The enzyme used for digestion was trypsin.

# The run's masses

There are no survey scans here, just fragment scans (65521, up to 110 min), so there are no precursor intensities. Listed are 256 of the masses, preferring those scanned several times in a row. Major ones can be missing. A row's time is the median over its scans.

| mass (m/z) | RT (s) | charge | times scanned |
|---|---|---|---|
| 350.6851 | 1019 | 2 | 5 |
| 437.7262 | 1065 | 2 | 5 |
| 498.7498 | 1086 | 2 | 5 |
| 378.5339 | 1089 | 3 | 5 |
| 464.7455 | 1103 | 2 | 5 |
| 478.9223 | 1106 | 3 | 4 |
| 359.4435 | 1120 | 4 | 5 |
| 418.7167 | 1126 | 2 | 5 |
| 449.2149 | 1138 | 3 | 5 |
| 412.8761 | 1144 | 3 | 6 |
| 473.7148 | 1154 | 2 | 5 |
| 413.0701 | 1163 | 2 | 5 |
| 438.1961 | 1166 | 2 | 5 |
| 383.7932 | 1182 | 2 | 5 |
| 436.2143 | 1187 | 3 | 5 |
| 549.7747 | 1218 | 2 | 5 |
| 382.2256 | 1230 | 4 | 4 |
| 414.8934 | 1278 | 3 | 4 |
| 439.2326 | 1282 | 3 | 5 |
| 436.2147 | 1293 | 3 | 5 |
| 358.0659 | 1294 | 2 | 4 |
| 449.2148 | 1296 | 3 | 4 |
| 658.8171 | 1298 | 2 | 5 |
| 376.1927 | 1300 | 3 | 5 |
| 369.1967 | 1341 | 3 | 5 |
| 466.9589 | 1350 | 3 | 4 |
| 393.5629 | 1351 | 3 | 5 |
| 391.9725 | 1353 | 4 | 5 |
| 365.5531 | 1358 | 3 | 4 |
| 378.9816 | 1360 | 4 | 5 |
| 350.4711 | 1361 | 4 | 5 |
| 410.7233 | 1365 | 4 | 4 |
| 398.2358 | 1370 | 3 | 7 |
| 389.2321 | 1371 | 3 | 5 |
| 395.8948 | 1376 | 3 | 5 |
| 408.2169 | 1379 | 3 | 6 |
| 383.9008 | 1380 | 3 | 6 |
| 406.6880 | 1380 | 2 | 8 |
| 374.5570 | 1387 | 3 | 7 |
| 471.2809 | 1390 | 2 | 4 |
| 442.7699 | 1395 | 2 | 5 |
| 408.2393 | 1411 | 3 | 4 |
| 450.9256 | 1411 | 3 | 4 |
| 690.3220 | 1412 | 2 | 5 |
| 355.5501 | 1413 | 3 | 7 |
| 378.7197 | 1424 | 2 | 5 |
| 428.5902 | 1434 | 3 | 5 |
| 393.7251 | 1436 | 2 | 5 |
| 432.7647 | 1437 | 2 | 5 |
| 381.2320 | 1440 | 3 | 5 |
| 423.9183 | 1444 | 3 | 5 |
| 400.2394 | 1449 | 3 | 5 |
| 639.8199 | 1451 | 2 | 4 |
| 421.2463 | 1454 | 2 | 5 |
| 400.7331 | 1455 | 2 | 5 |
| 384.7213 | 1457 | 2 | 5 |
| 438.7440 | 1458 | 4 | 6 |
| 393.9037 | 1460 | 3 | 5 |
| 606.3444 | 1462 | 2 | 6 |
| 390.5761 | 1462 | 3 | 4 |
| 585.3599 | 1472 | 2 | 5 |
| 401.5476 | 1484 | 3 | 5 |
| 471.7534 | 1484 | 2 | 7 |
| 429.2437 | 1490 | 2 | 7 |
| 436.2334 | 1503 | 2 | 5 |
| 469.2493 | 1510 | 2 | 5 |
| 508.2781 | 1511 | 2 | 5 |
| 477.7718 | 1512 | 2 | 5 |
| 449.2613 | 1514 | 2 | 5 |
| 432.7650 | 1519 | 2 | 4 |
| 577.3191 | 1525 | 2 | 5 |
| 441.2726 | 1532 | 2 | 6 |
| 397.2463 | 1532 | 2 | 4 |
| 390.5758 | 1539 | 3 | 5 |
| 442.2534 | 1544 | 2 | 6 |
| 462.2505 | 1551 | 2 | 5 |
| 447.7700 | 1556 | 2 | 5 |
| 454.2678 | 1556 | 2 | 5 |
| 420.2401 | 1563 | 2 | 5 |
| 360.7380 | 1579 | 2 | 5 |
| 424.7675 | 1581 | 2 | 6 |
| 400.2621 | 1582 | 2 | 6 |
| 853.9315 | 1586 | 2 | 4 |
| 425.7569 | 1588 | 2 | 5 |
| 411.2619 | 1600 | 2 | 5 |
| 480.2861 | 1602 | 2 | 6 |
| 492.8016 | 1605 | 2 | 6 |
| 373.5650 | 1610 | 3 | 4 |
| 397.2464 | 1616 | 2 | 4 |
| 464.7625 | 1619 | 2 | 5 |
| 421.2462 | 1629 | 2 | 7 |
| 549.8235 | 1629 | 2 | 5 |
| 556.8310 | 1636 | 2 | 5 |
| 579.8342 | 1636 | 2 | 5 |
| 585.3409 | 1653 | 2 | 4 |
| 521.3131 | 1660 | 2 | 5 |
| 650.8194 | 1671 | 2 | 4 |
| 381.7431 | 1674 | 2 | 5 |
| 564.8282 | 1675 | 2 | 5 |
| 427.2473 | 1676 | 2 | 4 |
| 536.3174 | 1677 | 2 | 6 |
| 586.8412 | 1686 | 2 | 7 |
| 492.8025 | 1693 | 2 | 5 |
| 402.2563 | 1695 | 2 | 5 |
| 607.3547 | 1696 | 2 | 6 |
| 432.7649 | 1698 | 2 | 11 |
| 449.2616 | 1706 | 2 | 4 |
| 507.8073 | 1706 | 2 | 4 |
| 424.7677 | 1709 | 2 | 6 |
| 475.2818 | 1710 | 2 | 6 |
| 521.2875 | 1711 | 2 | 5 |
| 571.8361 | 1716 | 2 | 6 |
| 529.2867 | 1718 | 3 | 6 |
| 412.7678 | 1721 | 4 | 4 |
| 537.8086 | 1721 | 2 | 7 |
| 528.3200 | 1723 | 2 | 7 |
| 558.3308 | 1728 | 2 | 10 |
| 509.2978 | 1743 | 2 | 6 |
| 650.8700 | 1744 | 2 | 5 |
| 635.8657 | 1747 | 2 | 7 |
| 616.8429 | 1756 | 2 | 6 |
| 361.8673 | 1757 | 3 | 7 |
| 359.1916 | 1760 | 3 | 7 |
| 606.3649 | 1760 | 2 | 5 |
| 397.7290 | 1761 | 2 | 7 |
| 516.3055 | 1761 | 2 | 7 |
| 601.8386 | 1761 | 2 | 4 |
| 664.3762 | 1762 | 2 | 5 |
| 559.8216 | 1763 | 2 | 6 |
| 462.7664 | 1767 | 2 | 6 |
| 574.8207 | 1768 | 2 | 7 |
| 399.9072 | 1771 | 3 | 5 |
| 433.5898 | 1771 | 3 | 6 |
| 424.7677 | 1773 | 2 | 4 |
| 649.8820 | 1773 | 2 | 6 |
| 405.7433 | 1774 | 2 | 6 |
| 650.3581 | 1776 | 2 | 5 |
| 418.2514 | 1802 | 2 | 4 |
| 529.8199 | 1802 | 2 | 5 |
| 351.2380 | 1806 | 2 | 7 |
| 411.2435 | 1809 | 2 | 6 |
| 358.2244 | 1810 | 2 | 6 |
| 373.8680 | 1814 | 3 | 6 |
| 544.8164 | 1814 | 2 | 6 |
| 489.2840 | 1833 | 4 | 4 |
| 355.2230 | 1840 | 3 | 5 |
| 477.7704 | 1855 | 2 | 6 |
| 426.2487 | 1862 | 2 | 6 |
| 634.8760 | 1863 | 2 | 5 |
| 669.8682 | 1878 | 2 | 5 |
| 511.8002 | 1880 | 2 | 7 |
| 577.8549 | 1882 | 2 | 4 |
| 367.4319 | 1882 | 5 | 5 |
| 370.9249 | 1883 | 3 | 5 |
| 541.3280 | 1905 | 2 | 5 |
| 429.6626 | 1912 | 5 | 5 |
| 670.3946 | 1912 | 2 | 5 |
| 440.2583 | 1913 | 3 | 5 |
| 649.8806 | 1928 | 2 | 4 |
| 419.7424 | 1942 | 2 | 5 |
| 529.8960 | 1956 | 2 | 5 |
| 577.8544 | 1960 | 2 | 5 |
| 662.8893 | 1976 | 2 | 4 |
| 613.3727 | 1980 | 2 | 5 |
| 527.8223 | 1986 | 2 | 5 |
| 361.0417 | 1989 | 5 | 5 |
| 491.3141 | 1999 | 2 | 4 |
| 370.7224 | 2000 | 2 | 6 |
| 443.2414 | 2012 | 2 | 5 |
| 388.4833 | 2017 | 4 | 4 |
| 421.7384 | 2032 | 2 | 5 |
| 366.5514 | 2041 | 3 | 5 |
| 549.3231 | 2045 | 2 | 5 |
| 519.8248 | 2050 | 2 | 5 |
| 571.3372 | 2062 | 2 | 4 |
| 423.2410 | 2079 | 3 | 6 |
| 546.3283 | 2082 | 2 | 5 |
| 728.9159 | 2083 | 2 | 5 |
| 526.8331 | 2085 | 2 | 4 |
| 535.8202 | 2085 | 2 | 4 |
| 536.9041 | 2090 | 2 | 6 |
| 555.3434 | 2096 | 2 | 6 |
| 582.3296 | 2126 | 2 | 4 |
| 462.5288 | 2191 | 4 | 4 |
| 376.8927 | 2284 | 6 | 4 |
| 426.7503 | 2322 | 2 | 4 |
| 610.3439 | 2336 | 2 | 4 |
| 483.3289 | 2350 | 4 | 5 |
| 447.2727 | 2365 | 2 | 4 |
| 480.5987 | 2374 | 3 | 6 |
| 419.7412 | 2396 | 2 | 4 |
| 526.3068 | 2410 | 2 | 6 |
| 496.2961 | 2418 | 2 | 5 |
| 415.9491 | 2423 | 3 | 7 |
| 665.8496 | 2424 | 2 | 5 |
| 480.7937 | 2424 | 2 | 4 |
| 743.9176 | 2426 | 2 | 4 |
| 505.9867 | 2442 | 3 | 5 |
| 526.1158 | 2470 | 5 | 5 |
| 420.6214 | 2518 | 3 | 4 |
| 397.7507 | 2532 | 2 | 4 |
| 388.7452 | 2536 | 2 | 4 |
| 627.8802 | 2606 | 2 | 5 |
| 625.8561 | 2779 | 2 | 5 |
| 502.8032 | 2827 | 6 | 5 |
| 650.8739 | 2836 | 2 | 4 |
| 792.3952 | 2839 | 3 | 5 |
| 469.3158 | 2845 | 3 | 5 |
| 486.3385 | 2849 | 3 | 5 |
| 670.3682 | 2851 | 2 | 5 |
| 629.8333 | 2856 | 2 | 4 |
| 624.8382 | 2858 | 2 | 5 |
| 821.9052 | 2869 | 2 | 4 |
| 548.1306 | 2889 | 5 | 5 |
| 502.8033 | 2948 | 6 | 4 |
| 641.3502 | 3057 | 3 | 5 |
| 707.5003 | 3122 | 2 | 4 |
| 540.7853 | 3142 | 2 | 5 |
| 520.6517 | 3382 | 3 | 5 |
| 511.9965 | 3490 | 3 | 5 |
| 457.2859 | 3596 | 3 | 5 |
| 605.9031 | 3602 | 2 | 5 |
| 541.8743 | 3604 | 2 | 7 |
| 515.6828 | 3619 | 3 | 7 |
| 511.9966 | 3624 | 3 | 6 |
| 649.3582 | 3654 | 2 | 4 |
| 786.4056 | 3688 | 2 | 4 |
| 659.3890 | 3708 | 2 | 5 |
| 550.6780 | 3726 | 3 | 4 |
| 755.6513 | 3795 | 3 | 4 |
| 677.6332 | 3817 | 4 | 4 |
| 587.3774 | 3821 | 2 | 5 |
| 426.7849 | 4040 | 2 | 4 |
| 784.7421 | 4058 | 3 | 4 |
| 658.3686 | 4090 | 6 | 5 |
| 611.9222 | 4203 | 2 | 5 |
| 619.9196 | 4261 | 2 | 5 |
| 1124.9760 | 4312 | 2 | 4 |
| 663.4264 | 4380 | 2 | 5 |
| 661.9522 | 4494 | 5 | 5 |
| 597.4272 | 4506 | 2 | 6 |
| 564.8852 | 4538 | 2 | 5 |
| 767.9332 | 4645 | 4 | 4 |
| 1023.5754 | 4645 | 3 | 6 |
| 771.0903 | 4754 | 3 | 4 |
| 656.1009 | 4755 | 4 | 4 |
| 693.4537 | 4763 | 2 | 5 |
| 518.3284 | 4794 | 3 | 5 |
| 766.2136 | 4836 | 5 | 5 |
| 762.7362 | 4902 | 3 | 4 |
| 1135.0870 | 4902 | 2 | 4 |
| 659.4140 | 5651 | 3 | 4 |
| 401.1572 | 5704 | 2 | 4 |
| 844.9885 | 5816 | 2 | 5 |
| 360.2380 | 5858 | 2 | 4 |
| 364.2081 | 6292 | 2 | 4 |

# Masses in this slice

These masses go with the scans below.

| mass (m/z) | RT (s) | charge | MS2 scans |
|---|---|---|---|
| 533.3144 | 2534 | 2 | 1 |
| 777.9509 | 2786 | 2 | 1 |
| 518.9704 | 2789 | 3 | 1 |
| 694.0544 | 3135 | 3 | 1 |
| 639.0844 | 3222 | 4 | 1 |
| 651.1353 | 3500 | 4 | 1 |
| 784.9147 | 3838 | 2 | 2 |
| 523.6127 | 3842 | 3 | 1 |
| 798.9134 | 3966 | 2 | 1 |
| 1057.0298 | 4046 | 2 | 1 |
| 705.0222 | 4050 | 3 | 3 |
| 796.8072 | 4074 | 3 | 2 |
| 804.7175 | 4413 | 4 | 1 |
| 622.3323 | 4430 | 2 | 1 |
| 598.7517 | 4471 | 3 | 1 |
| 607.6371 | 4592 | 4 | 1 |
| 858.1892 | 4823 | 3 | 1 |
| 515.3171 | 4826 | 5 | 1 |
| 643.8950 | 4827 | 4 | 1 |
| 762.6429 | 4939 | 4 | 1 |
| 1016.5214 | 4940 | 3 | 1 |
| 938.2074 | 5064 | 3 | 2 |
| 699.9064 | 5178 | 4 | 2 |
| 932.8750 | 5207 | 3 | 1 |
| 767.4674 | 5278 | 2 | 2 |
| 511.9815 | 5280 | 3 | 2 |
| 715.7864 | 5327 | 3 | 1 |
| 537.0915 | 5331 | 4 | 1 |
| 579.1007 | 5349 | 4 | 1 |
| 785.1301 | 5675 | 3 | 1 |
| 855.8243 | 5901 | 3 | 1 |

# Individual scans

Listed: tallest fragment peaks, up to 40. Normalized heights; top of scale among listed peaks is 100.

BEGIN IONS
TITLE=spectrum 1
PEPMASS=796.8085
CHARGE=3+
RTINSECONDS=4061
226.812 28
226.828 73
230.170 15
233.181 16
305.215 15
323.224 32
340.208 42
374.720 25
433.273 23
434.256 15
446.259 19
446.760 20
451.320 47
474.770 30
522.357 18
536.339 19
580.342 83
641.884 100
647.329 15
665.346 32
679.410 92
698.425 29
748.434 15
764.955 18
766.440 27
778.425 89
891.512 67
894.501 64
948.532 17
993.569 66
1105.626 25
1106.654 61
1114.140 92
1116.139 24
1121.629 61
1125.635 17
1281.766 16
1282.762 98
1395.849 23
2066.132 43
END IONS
Possible sequences: unassigned

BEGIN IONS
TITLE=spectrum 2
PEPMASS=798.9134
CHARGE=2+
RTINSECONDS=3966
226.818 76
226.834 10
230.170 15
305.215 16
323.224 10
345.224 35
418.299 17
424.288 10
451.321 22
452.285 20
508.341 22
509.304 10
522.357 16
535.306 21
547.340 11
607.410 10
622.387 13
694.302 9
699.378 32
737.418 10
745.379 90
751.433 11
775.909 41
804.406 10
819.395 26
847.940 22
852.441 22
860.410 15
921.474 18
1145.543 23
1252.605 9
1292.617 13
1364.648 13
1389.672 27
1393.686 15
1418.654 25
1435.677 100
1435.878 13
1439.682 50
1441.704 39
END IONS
Possible sequences:
  (tmtpro)-FGVEDGS(fo)VEGLR [0.35]
  something unlisted [0.65]
Explained peaks: 345.224 y3, 745.379 y7, 860.410 y8, 1145.543 y11, 452.285 b1, 509.304 b2, 737.418 b4, 852.441 b5, 1252.605 b9, 424.288 a1, 305.215 cleaved tag

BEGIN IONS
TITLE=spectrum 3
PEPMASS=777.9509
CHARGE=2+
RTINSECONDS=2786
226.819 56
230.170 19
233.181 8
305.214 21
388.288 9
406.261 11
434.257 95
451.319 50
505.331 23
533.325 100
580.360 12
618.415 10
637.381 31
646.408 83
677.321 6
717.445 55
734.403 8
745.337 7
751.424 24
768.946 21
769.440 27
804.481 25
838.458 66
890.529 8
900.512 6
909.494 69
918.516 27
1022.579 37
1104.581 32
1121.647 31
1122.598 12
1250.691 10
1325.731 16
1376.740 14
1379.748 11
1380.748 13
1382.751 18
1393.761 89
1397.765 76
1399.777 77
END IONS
Possible sequences:
  (tmtpro)-EVIASNGEK(tmtpro) [0.99]
Explained peaks: 451.319 y1, 580.360 y2, 637.381 y3, 751.424 y4, 838.458 y5, 909.494 y6, 1022.579 y7, 1121.647 y8, 434.257 b1, 533.325 b2, 646.408 b3, 717.445 b4, 804.481 b5, 918.516 b6, 1104.581 b8, 734.403 y4-NH3, 900.512 b6-H2O, 406.261 a1, 505.331 a2, 618.415 a3, 890.529 a6, 768.946 p-H2O(2+), 769.440 p-NH3(2+), 305.214 cleaved tag

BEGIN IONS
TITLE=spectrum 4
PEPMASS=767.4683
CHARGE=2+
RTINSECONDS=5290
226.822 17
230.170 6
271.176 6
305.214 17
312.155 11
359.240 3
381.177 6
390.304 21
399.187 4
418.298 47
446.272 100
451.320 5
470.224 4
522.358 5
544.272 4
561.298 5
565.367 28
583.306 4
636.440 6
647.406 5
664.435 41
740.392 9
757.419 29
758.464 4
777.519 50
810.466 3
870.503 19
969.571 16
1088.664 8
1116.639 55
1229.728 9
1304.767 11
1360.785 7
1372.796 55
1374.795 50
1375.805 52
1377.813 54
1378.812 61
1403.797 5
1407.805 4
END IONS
Possible sequences:
  (tmtpro)-IFVLPVDSALR [0.99]
Explained peaks: 359.240 y3, 446.272 y4, 561.298 y5, 757.419 y7, 870.503 y8, 969.571 y9, 1116.639 y10, 418.298 b1, 565.367 b2, 664.435 b3, 777.519 b4, 1088.664 b7, 271.176 y2-NH3, 544.272 y5-NH3, 740.392 y7-NH3, 390.304 a1, 636.440 a3, 758.464 p-H2O(2+), 312.155 PVD internal, 399.187 PVDS internal, 470.224 PVDSA internal, 583.306 PVDSAL internal, 305.214 cleaved tag

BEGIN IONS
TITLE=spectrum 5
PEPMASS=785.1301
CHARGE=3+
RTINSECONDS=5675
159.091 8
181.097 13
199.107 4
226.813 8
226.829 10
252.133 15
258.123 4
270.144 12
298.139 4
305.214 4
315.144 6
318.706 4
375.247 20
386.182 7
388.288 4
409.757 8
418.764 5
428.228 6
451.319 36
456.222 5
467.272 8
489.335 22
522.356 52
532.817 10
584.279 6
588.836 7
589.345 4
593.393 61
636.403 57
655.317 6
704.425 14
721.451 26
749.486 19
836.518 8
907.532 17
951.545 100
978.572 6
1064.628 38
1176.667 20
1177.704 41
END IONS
Possible sequences:
  (tmtpro)-ALFLSDILPTAWQAAK(tmtpro) [0.99]
Explained peaks: 451.319 y1, 522.356 y2, 593.393 y3, 721.451 y4, 907.532 y5, 978.572 y6, 1176.667 y8, 588.836 y8(2+), 489.335 b2, 636.403 b3, 749.486 b4, 836.518 b5, 951.545 b6, 1064.628 b7, 1177.704 b8, 704.425 y4-NH3, 181.097 PT-H2O internal, 199.107 PT internal, 252.133 PTA-H2O internal, 258.123 AW internal, 270.144 PTA internal, 315.144 WQ internal, 386.182 AWQ internal, 456.222 PTAW internal, 584.279 PTAWQ internal, 655.317 PTAWQA internal, 159.091 imm(W), 305.214 cleaved tag

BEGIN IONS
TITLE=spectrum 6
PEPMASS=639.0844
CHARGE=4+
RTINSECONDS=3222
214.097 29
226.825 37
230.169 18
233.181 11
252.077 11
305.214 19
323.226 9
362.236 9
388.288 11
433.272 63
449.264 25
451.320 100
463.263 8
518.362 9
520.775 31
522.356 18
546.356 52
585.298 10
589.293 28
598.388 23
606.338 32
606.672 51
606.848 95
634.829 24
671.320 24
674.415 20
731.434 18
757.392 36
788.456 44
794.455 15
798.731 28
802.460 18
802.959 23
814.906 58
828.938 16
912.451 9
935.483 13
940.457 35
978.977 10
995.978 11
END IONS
Possible sequences:
  (tmtpro)-GALQGGHDEGDSREELFK(tmtpro) [0.99]
Explained peaks: 451.320 y1, 598.388 y2, 606.848 y7(2+), 757.392 y10(2+), 814.906 y11(2+), 589.293 y12(3+), 940.457 y14(2+), 362.236 b1, 433.272 b2, 546.356 b3, 674.415 b4, 731.434 b5, 788.456 b6, 463.263 b7(2+), 520.775 b8(2+), 585.298 b9(2+), 671.320 b11(2+), 995.978 y15-NH3(2+), 518.362 a3, 634.829 p-NH3(4+), 305.214 cleaved tag

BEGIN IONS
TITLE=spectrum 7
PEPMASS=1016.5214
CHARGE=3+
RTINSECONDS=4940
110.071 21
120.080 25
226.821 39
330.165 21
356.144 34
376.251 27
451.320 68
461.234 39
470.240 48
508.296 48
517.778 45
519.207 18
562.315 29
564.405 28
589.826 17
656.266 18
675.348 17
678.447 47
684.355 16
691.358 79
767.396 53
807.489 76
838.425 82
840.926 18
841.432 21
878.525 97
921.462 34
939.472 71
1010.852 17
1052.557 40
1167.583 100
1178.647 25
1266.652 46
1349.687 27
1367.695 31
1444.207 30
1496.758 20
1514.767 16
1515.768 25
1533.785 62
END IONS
Possible sequences:
  (tmtpro)-AGEEFTIDVTFPEEYHAENLK(tmtpro) [0.99]
Explained peaks: 451.320 y1, 564.405 y2, 678.447 y3, 807.489 y4, 878.525 y5, 508.296 y6(2+), 1178.647 y7, 589.826 y7(2+), 1533.785 y10, 767.396 y10(2+), 840.926 y11(2+), 376.251 b1, 562.315 b3, 691.358 b4, 838.425 b5, 939.472 b6, 1052.557 b7, 1167.583 b8, 1266.652 b9, 1367.695 b10, 1514.767 b11, 1515.768 y10-H2O, 921.462 b6-H2O, 1349.687 b10-H2O, 1496.758 b11-H2O, 1010.852 p-NH3(3+), 330.165 TID internal, 356.144 PEE internal, 519.207 PEEY internal, 656.266 PEEYH internal, 110.071 imm(H), 120.080 imm(F), 841.432 y11(2+) 13C

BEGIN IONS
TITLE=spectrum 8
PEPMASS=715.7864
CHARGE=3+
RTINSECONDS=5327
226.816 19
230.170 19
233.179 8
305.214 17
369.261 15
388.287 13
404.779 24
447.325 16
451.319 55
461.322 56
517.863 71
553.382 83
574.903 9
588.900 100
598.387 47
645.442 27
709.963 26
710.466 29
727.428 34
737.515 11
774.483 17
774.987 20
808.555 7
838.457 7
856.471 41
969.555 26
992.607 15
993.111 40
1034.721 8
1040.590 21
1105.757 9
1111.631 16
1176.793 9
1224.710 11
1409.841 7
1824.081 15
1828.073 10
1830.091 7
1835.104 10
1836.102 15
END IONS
Possible sequences:
  (tmtpro)-K(tmtpro)ALLAALEEFK(tmtpro) [0.99]
Explained peaks: 451.319 y1, 598.387 y2, 727.428 y3, 856.471 y4, 969.555 y5, 1040.590 y6, 1111.631 y7, 1224.710 y8, 737.515 b1, 369.261 b1(2+), 808.555 b2, 404.779 b2(2+), 461.322 b3(2+), 1034.721 b4, 517.863 b4(2+), 1105.757 b5, 553.382 b5(2+), 1176.793 b6, 588.900 b6(2+), 645.442 b7(2+), 709.963 b8(2+), 774.483 b9(2+), 838.457 y4-H2O, 305.214 cleaved tag, 710.466 b8(2+) 13C, 774.987 b9(2+) 13C

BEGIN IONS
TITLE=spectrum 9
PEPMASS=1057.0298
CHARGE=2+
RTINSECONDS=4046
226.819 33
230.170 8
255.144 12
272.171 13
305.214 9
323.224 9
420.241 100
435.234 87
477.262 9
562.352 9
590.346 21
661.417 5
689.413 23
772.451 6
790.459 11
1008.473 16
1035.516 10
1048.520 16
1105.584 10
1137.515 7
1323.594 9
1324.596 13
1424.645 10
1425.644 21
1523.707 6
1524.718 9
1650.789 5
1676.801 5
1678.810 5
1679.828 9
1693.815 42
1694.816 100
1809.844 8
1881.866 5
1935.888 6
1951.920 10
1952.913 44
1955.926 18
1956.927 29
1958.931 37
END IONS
Possible sequences:
  (tmtpro)-N(deam)GLVTWETQQTDYPR [0.99]
Explained peaks: 272.171 y2, 435.234 y3, 1008.473 y8, 1137.515 y9, 1323.594 y10, 1424.645 y11, 1523.707 y12, 1693.815 y14, 420.241 b1, 477.262 b2, 590.346 b3, 689.413 b4, 790.459 b5, 1105.584 b7, 1678.810 b12, 255.144 y2-NH3, 1676.801 y14-NH3, 772.451 b5-H2O, 562.352 a3, 661.417 a4, 1048.520 p-NH3(2+), 305.214 cleaved tag, 1324.596 y10 13C, 1524.718 y12 13C

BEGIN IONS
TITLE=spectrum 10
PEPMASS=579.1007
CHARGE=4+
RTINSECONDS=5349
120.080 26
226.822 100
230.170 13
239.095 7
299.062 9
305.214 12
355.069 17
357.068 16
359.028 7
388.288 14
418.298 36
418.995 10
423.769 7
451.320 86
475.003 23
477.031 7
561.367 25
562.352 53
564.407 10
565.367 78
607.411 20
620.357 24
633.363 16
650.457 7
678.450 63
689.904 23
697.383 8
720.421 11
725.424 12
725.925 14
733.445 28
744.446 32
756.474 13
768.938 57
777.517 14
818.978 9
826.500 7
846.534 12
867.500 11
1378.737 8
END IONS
Possible sequences:
  (tmtpro)-LFLVSAIARPDVFEK(tmtpro) [0.99]
Explained peaks: 451.320 y1, 826.500 y4, 633.363 y8(2+), 689.904 y9(2+), 725.424 y10(2+), 768.938 y11(2+), 418.298 b1, 565.367 b2, 678.450 b3, 777.517 b4, 744.446 b11(2+), 562.352 y2-H2O, 846.534 b5-H2O, 650.457 a3, 120.080 imm(F), 305.214 cleaved tag, 725.925 y10(2+) 13C

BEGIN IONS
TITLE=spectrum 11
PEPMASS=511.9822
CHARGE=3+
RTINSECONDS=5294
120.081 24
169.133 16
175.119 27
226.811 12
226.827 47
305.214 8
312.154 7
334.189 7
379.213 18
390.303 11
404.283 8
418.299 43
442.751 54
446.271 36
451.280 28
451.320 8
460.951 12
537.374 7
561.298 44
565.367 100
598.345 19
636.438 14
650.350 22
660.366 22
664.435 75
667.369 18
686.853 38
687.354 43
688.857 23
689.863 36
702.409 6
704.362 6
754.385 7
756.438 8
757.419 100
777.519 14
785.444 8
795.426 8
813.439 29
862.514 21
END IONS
Same neutral mass as scan 4, at another charge and at about the same time. Recurring here: scan 4's b1, b2, b3, b4, y4, y5 and y7.
Possible sequences:
  (tmtpro)-IFVLPVDSALR [0.99]
Explained peaks: 175.119 y1, 446.271 y4, 561.298 y5, 660.366 y6, 757.419 y7, 379.213 y7(2+), 418.299 b1, 565.367 b2, 664.435 b3, 777.519 b4, 390.303 a1, 537.374 a2, 636.438 a3, 312.154 PVD internal, 120.081 imm(F), 305.214 cleaved tag

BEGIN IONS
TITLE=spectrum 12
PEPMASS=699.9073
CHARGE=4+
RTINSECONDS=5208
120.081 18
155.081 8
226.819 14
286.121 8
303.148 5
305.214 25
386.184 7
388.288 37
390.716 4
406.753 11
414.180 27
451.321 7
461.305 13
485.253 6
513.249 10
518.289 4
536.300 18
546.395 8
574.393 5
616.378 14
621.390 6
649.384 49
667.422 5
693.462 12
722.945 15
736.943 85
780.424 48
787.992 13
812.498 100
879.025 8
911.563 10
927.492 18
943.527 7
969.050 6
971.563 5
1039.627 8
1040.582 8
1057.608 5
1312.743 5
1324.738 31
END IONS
Possible sequences:
  (tmtpro)-GSSLMFLK(tmtpro)PGMQVPVSQLIR [0.99]
Explained peaks: 616.378 y5, 812.498 y7, 406.753 y7(2+), 911.563 y8, 1039.627 y9, 1324.738 y12, 879.025 y13(2+), 536.300 b3, 649.384 b4, 780.424 b5, 927.492 b6, 1040.582 b7, 736.943 b8(2+), 943.527 b12(2+), 518.289 b3-H2O, 621.390 a4, 155.081 PG internal, 286.121 PGM internal, 414.180 PGMQ internal, 513.249 PGMQV internal, 546.395 LK(tmtpro) internal, 693.462 FLK(tmtpro) internal, 120.081 imm(F), 305.214 cleaved tag

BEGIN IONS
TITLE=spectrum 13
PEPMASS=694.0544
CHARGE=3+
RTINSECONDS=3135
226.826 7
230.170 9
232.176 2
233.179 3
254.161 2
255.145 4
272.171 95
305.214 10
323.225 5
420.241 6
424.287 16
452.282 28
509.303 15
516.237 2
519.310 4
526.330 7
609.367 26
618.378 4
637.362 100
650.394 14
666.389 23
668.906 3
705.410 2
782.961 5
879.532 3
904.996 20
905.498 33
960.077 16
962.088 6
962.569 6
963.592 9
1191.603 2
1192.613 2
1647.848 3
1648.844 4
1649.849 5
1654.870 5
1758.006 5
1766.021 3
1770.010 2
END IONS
Possible sequences:
  (tmtpro)-DVVSAQK(tmtpro)LDEDPR [0.99]
Explained peaks: 272.171 y2, 516.237 y4, 420.241 b1, 519.310 b2, 618.378 b3, 705.410 b4, 668.906 b7(2+), 782.961 b9(2+), 904.996 b11(2+), 254.161 y2-H2O, 255.145 y2-NH3, 305.214 cleaved tag, 905.498 b11(2+) 13C

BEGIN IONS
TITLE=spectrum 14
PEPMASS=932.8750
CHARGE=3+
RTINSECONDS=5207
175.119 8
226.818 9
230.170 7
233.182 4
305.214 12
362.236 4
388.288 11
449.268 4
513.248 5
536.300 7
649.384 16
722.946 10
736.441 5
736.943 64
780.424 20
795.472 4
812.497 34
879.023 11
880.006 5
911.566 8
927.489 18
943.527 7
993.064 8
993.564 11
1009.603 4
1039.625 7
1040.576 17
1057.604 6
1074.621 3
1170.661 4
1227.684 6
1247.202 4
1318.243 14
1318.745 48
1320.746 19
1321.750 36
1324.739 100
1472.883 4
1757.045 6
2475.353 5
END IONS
Same neutral mass as scan 12, at another charge and at about the same time. Shared peaks include scan 12's b7, b8(2+), b12(2+), y7, y8, y9, y12 and y13(2+).
Possible sequences:
  (tmtpro)-GSSLMFLK(tmtpro)PGMQVPVSQLIR [0.99]
Explained peaks: 175.119 y1, 812.497 y7, 911.566 y8, 1039.625 y9, 1170.661 y10, 1227.684 y11, 1324.739 y12, 1757.045 y13, 879.023 y13(2+), 1074.621 y16(2+), 362.236 b1, 449.268 b2, 536.300 b3, 649.384 b4, 780.424 b5, 927.489 b6, 1040.576 b7, 1472.883 b8, 736.943 b8(2+), 943.527 b12(2+), 993.064 b13(2+), 795.472 y7-NH3, 513.248 PGMQV internal, 305.214 cleaved tag, 993.564 b13(2+) 13C

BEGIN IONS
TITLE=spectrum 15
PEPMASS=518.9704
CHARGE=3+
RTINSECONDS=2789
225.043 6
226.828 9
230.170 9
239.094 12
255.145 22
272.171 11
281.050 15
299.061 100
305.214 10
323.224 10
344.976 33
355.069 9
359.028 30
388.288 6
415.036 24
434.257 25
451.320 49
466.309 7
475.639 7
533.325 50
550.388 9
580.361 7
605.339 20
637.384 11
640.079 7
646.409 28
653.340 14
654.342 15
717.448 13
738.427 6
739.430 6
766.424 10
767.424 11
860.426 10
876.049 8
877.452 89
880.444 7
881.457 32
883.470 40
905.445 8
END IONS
Same neutral mass as scan 3, in a different charge state and at about the same time. The peaks in common include that scan's b1, b2, b3, b4, y1, y2 and y3.
Possible sequences:
  (tmtpro)-EVIASNGEK(tmtpro) [0.99]
Explained peaks: 451.320 y1, 580.361 y2, 637.384 y3, 434.257 b1, 533.325 b2, 646.409 b3, 717.448 b4, 305.214 cleaved tag

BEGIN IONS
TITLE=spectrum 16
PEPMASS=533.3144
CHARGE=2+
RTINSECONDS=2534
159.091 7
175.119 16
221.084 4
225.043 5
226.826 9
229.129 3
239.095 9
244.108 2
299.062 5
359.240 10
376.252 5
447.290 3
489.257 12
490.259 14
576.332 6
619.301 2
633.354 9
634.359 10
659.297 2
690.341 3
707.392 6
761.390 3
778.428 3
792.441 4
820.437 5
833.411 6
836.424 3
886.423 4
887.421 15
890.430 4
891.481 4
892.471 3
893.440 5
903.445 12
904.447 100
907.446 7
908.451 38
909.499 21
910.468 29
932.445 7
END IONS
Possible sequences: not identified

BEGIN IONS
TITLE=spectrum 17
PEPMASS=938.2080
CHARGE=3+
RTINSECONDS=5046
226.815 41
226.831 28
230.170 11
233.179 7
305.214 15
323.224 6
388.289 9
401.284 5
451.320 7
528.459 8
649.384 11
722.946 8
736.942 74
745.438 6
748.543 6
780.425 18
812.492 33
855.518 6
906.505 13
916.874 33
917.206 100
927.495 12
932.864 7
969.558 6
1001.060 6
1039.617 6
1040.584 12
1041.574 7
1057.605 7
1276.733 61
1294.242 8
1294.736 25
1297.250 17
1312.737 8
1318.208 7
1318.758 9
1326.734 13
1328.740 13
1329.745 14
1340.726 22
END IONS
Compared with scan 14, the neutral mass is about 16.00 Da heavier. Shared peaks include that scan's b4, b5, b6, b7, b8(2+), y7 and y9. Shifted by that mass, divided by the ion's charge: that scan's b13(2+) to 1001.060, y12 to 1340.726.
Possible sequences:
  (tmtpro)-GSSLMFLK(tmtpro)PGM(ox)QVPVSQLIR [0.90]
Explained peaks: 401.284 y3, 812.492 y7, 1039.617 y9, 1340.726 y12, 649.384 b4, 780.425 b5, 927.495 b6, 1040.584 b7, 736.942 b8(2+), 1001.060 b13(2+), 1276.733 y12-CH4SO, 916.874 p-CH4SO(3+), 305.214 cleaved tag, 917.206 p-CH4SO(3+) 13C

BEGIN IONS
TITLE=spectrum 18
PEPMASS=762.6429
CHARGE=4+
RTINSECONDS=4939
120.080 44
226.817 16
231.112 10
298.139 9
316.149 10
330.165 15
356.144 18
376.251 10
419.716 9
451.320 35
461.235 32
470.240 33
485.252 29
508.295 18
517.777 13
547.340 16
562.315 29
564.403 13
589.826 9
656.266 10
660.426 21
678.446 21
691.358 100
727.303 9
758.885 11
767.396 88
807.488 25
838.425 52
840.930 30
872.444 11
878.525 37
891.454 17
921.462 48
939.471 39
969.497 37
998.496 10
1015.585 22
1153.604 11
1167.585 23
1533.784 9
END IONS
The same neutral mass as scan 7, at another charge and at about the same time. Recurring here: scan 7's y3, y4, y5, y6(2+), y7(2+), y10, y10(2+) and y11(2+).
Possible sequences:
  (tmtpro)-AGEEFTIDVTFPEEYHAENLK(tmtpro) [0.99]
Explained peaks: 451.320 y1, 564.403 y2, 678.446 y3, 807.488 y4, 878.525 y5, 1015.585 y6, 508.295 y6(2+), 589.826 y7(2+), 1533.784 y10, 767.396 y10(2+), 840.930 y11(2+), 891.454 y12(2+), 998.496 y14(2+), 376.251 b1, 562.315 b3, 691.358 b4, 838.425 b5, 939.471 b6, 1167.585 b8, 758.885 y10-NH3(2+), 921.462 b6-H2O, 298.139 DVT-H2O internal, 316.149 DVT internal, 330.165 TID internal, 356.144 PEE internal, 656.266 PEEYH internal, 727.303 PEEYHA internal, 120.080 imm(F)

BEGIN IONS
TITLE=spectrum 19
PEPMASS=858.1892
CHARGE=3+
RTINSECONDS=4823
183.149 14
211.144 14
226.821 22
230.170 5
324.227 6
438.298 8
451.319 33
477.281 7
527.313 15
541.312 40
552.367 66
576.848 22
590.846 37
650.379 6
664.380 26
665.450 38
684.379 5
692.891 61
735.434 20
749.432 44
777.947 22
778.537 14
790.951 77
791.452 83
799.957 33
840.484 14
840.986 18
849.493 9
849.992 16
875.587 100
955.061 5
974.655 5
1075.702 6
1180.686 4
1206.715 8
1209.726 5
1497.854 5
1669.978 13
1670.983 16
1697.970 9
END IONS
Possible sequences:
  (tmtpro)-RLHQNQVFGLTVPLITK(tmtpro) [0.99]
Explained peaks: 451.319 y1, 552.367 y2, 665.450 y3, 778.537 y4, 875.587 y5, 438.298 y5(2+), 974.655 y6, 1075.702 y7, 477.281 b5(2+), 541.312 b6(2+), 1180.686 b7, 590.846 b7(2+), 664.380 b8(2+), 692.891 b9(2+), 1497.854 b10, 749.432 b10(2+), 799.957 b11(2+), 1697.970 b12, 849.493 b12(2+), 324.227 y3-H2O(2+), 684.379 b9-NH3(2+), 790.951 b11-H2O(2+), 840.484 b12-H2O(2+), 840.986 b12-NH3(2+), 1669.978 a12, 183.149 PL-CO internal, 211.144 PL internal, 791.452 b11-H2O(2+) 13C, 849.992 b12(2+) 13C, 1670.983 a12 13C

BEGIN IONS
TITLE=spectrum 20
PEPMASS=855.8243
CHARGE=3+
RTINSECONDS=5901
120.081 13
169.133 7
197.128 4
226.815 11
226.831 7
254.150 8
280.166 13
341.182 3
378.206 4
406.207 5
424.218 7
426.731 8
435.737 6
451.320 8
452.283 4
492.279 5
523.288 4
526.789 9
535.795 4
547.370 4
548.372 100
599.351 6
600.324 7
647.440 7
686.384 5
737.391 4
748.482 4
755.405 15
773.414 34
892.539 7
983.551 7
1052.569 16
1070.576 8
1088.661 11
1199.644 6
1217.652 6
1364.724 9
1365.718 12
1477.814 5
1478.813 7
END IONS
Possible sequences:
  (tmtpro)-FFSSPLSFFLPVGSTVPK(tmtpro) [0.99]
Explained peaks: 451.320 y1, 548.372 y2, 647.440 y3, 748.482 y4, 892.539 y6, 1088.661 y8, 452.283 b1, 599.351 b2, 686.384 b3, 773.414 b4, 983.551 b6, 1070.576 b7, 1217.652 b8, 1364.724 b9, 1477.814 b10, 755.405 b4-H2O, 1052.569 b7-H2O, 1199.644 b8-H2O, 169.133 PV-CO internal, 197.128 PV internal, 254.150 PVG internal, 341.182 PVGS internal, 120.081 imm(F), 1365.718 b9 13C, 1478.813 b10 13C

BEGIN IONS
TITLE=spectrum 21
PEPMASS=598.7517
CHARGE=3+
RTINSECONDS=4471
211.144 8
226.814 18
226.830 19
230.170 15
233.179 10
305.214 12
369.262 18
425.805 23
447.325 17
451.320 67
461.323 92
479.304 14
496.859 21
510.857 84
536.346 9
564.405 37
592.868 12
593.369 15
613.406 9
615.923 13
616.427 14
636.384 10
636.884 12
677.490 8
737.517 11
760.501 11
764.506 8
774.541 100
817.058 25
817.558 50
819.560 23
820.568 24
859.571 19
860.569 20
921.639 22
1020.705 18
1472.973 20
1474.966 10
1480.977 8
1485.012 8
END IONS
Possible sequences:
  (tmtpro)-K(tmtpro)LAVPLIK(tmtpro) [0.99]
Explained peaks: 451.320 y1, 564.405 y2, 677.490 y3, 774.541 y4, 737.517 b1, 369.262 b1(2+), 425.805 b2(2+), 921.639 b3, 461.323 b3(2+), 1020.705 b4, 510.857 b4(2+), 615.923 b6(2+), 211.144 PL internal, 305.214 cleaved tag, 616.427 b6(2+) 13C

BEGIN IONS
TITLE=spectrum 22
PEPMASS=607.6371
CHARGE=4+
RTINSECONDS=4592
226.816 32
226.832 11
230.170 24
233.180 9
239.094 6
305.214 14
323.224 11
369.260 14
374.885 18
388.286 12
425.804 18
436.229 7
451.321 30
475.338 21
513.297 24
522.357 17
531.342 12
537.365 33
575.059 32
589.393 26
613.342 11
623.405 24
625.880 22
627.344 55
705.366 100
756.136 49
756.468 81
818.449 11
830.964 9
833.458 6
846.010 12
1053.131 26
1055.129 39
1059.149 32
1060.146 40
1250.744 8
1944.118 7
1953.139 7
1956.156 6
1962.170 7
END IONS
Possible sequences:
  (tmtpro)-K(tmtpro)LVLDK(tmtpro)IPTAFGGR [0.99]
Explained peaks: 436.229 y4, 705.366 y7, 818.449 y8, 1250.744 y9, 625.880 y9(2+), 846.010 y13(2+), 369.260 b1(2+), 425.804 b2(2+), 475.338 b3(2+), 589.393 b5(2+), 537.365 b6(3+), 575.059 b7(3+), 305.214 cleaved tag

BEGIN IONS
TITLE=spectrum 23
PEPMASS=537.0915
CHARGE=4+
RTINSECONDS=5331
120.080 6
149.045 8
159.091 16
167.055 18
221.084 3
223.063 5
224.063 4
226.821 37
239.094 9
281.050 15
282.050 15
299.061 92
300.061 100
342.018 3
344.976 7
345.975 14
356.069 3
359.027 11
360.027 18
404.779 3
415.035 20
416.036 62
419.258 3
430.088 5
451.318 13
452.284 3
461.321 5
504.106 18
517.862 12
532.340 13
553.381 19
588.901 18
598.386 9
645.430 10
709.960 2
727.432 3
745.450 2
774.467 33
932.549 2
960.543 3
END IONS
The same neutral mass as scan 8, in a different charge state and at about the same time. Shared peaks include that scan's b3(2+), b4(2+), b5(2+), b6(2+), b8(2+), y1, y2 and y3.
Possible sequences:
  (tmtpro)-K(tmtpro)ALLAALEEFK(tmtpro) [0.90]
Explained peaks: 451.318 y1, 598.386 y2, 727.432 y3, 404.779 b2(2+), 461.321 b3(2+), 517.862 b4(2+), 553.381 b5(2+), 588.901 b6(2+), 709.960 b8(2+), 120.080 imm(F)

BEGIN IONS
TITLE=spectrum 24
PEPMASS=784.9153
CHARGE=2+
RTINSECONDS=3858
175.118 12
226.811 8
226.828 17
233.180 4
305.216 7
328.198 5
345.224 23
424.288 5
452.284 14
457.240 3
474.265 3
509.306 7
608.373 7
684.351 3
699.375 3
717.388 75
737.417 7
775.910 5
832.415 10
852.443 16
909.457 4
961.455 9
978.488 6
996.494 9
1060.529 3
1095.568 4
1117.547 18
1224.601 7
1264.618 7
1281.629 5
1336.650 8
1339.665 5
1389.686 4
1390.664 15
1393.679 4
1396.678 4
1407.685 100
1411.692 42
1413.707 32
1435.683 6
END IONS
Possible sequences:
  (tmtpro)-FGVEDGSVEGLR [0.99]
Explained peaks: 175.118 y1, 345.224 y3, 474.265 y4, 717.388 y7, 832.415 y8, 961.455 y9, 1060.529 y10, 1117.547 y11, 452.284 b1, 509.306 b2, 608.373 b3, 737.417 b4, 852.443 b5, 909.457 b6, 996.494 b7, 1095.568 b8, 1224.601 b9, 1281.629 b10, 328.198 y3-NH3, 457.240 y4-NH3, 699.375 y7-H2O, 978.488 b7-H2O, 424.288 a1, 775.910 p-H2O(2+), 305.216 cleaved tag

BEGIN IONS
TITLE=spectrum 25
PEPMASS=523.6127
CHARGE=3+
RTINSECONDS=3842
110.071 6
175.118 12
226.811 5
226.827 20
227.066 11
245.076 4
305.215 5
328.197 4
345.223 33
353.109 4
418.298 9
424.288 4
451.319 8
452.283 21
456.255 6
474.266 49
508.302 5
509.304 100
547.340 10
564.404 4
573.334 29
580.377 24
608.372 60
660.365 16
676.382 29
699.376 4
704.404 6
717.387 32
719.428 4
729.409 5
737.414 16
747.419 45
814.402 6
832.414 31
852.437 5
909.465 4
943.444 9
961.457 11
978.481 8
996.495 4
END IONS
The same neutral mass as scan 24, in a different charge state and at about the same time. The peaks in common include that scan's b6, b7, y1, y3, y4, y7, y8 and y9.
Possible sequences:
  (tmtpro)-FGVEDGSVEGLR [0.99]
Explained peaks: 175.118 y1, 345.223 y3, 474.266 y4, 573.334 y5, 660.365 y6, 717.387 y7, 832.414 y8, 961.457 y9, 452.283 b1, 509.304 b2, 608.372 b3, 737.414 b4, 852.437 b5, 909.465 b6, 996.495 b7, 328.197 y3-NH3, 456.255 y4-H2O, 699.376 y7-H2O, 814.402 y8-H2O, 943.444 y9-H2O, 978.481 b7-H2O, 424.288 a1, 580.377 a3, 227.066 ED-H2O internal, 245.076 ED internal, 305.215 cleaved tag

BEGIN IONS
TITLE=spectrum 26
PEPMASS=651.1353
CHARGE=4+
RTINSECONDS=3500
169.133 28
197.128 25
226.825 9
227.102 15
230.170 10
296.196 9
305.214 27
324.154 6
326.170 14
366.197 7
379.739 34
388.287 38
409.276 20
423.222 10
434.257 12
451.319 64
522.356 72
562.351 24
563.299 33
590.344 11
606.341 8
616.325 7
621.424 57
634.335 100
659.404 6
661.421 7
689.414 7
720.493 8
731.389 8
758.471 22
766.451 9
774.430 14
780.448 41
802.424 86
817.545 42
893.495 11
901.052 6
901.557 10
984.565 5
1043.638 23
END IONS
Possible sequences: no reliable match

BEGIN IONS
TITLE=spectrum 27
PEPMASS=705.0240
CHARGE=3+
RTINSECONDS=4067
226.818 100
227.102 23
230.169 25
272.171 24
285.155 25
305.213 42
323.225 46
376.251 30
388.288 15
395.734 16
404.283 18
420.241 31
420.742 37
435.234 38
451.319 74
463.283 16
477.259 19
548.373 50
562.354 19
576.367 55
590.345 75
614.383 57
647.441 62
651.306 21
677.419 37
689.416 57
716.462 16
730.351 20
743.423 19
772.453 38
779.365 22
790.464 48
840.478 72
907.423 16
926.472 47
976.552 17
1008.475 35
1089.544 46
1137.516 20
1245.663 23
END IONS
The same neutral mass as scan 9, at another charge and at about the same time. Shared peaks include scan 9's b2, b3, b4, b5, y2, y3, y8 and y9.
Possible sequences:
  (tmtpro)-N(deam)GLVTWETQQTDYPR [0.99]
Explained peaks: 272.171 y2, 435.234 y3, 651.306 y5, 779.365 y6, 907.423 y7, 1008.475 y8, 1137.516 y9, 420.241 b1, 477.259 b2, 590.345 b3, 689.416 b4, 790.464 b5, 976.552 b6, 772.453 b5-H2O, 562.354 a3, 305.213 cleaved tag

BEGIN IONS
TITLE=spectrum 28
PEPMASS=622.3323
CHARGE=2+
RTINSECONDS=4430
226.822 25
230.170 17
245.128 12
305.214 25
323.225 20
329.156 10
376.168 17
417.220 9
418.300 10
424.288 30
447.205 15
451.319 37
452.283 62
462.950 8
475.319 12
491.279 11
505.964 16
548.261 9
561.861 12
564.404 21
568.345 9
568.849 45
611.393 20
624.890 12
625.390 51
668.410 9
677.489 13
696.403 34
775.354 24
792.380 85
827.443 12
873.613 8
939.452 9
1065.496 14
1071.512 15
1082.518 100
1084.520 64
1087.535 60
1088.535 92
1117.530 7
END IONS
Possible sequences:
  (tmtpro)-FPFMANGR [0.90]
Explained peaks: 417.220 y4, 548.261 y5, 792.380 y7, 452.283 b1, 696.403 b3, 827.443 b4, 329.156 y3-NH3, 775.354 y7-NH3, 424.288 a1, 668.410 a3, 376.168 PFM internal, 447.205 PFMA internal, 305.214 cleaved tag

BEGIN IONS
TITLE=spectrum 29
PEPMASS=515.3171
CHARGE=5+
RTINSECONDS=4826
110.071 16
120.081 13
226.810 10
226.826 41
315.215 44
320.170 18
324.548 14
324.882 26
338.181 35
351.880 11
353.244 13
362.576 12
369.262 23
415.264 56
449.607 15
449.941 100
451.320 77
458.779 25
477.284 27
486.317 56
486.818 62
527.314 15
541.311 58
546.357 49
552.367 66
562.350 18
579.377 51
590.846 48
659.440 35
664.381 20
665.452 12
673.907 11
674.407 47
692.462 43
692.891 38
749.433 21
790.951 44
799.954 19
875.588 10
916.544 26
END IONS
The same neutral mass as scan 19, at another charge and at about the same time. Shared peaks include that scan's b8(2+), b9(2+), b10(2+), b11(2+), y1, y2, y3 and y5.
Possible sequences:
  (tmtpro)-RLHQNQVFGLTVPLITK(tmtpro) [0.99]
Explained peaks: 451.320 y1, 552.367 y2, 665.452 y3, 875.588 y5, 477.284 b5(2+), 541.311 b6(2+), 590.846 b7(2+), 664.381 b8(2+), 692.891 b9(2+), 749.433 b10(2+), 799.954 b11(2+), 674.407 b15(3+), 790.951 b11-H2O(2+), 110.071 imm(H), 120.081 imm(F)

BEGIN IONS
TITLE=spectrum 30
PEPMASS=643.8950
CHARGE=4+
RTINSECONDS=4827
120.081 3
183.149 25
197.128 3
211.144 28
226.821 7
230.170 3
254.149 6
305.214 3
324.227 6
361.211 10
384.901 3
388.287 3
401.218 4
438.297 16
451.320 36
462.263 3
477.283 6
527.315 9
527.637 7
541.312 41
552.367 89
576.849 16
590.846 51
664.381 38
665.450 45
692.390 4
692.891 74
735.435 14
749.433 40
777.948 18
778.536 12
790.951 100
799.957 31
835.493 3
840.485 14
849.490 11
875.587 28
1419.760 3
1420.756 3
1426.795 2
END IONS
The same neutral mass as scan 29, in a different charge state and at about the same time. Shared peaks include scan 29's b8(2+), b9(2+), b10(2+), b11(2+), y1, y2, y3 and y5.
Possible sequences:
  (tmtpro)-RLHQNQVFGLTVPLITK(tmtpro) [0.99]
Explained peaks: 451.320 y1, 552.367 y2, 665.450 y3, 778.536 y4, 875.587 y5, 438.297 y5(2+), 477.283 b5(2+), 541.312 b6(2+), 361.211 b6(3+), 590.846 b7(2+), 664.381 b8(2+), 692.891 b9(2+), 462.263 b9(3+), 749.433 b10(2+), 799.957 b11(2+), 849.490 b12(2+), 324.227 y3-H2O(2+), 790.951 b11-H2O(2+), 840.485 b12-H2O(2+), 183.149 PL-CO internal, 197.128 VP internal, 211.144 PL internal, 120.081 imm(F), 305.214 cleaved tag

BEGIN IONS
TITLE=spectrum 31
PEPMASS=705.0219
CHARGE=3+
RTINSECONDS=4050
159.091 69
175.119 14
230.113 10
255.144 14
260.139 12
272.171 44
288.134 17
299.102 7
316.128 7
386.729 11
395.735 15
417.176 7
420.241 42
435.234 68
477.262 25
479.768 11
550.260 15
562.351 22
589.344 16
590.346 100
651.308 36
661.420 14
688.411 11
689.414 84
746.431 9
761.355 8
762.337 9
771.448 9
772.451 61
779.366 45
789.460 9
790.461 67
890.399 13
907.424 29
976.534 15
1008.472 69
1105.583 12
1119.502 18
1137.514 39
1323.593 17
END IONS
The same neutral mass as scan 9, in a different charge state and at about the same time. The peaks in common include that scan's b4, b5, b7, y2, y3, y8, y9 and y10.
Possible sequences:
  (tmtpro)-N(deam)GLVTWETQQTDYPR [0.99]
Explained peaks: 175.119 y1, 272.171 y2, 435.234 y3, 550.260 y4, 651.308 y5, 779.366 y6, 907.424 y7, 1008.472 y8, 1137.514 y9, 1323.593 y10, 420.241 b1, 477.262 b2, 590.346 b3, 689.414 b4, 790.461 b5, 976.534 b6, 1105.583 b7, 255.144 y2-NH3, 761.355 y6-H2O, 762.337 y6-NH3, 890.399 y7-NH3, 1119.502 y9-H2O, 772.451 b5-H2O, 562.351 a3, 661.420 a4, 230.113 TQ internal, 260.139 TW-CO internal, 288.134 TW internal, 316.128 WE internal, 417.176 TWE internal, 159.091 imm(W)

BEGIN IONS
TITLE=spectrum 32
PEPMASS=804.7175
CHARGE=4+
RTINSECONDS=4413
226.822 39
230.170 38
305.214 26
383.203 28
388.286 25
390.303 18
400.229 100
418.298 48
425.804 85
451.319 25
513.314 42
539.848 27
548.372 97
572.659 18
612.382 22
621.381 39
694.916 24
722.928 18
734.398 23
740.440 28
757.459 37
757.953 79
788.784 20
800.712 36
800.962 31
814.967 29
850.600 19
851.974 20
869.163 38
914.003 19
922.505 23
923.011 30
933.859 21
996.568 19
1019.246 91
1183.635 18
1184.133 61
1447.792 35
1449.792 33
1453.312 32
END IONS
Possible sequences:
  (tmtpro)-LK(tmtpro)PMYFQADK(tmtpro)NNLQVLPQR [0.99]
Explained peaks: 400.229 y3, 513.314 y4, 612.382 y5, 740.440 y6, 757.459 y10(2+), 814.967 y11(2+), 1183.635 y17(2+), 418.298 b1, 850.600 b2, 425.804 b2(2+), 539.848 b4(2+), 621.381 b5(2+), 694.916 b6(2+), 851.974 b9(2+), 383.203 y3-NH3, 390.303 a1, 305.214 cleaved tag

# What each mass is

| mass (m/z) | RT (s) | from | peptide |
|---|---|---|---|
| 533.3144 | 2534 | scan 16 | unlabelled |
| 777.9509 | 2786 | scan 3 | (tmtpro)-EVIASNGEK(tmtpro) |
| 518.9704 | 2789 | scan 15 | (tmtpro)-EVIASNGEK(tmtpro) |
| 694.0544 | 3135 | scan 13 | (tmtpro)-DVVSAQK(tmtpro)LDEDPR |
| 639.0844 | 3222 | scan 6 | (tmtpro)-GALQGGHDEGDSREELFK(tmtpro) |
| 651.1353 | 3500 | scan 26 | unlabelled |
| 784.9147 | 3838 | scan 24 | (tmtpro)-FGVEDGSVEGLR |
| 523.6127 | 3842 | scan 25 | (tmtpro)-FGVEDGSVEGLR |
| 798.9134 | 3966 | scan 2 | (tmtpro)-FGVEDGS(fo)VEGLR (only a guess) |
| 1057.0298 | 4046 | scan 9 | (tmtpro)-N(deam)GLVTWETQQTDYPR |
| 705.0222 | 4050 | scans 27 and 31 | (tmtpro)-N(deam)GLVTWETQQTDYPR |
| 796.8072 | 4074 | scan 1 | unlabelled |
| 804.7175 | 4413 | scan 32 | (tmtpro)-LK(tmtpro)PMYFQADK(tmtpro)NNLQVLPQR |
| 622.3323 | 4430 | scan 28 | (tmtpro)-FPFMANGR |
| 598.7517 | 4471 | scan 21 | (tmtpro)-K(tmtpro)LAVPLIK(tmtpro) |
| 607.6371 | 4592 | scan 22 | (tmtpro)-K(tmtpro)LVLDK(tmtpro)IPTAFGGR |
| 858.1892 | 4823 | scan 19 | (tmtpro)-RLHQNQVFGLTVPLITK(tmtpro) |
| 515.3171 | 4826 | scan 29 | (tmtpro)-RLHQNQVFGLTVPLITK(tmtpro) |
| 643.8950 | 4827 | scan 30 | (tmtpro)-RLHQNQVFGLTVPLITK(tmtpro) |
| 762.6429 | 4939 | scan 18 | (tmtpro)-AGEEFTIDVTFPEEYHAENLK(tmtpro) |
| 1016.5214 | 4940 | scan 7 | (tmtpro)-AGEEFTIDVTFPEEYHAENLK(tmtpro) |
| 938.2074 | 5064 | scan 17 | (tmtpro)-GSSLMFLK(tmtpro)PGM(ox)QVPVSQLIR |
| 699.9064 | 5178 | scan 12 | (tmtpro)-GSSLMFLK(tmtpro)PGMQVPVSQLIR |
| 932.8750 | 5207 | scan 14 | (tmtpro)-GSSLMFLK(tmtpro)PGMQVPVSQLIR |
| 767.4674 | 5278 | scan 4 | (tmtpro)-IFVLPVDSALR |
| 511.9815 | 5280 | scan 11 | (tmtpro)-IFVLPVDSALR |
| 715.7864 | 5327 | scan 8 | (tmtpro)-K(tmtpro)ALLAALEEFK(tmtpro) |
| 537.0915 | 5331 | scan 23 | (tmtpro)-K(tmtpro)ALLAALEEFK(tmtpro) |
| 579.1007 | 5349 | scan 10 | (tmtpro)-LFLVSAIARPDVFEK(tmtpro) |
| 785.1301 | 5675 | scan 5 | (tmtpro)-ALFLSDILPTAWQAAK(tmtpro) |
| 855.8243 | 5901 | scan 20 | (tmtpro)-FFSSPLSFFLPVGSTVPK(tmtpro) |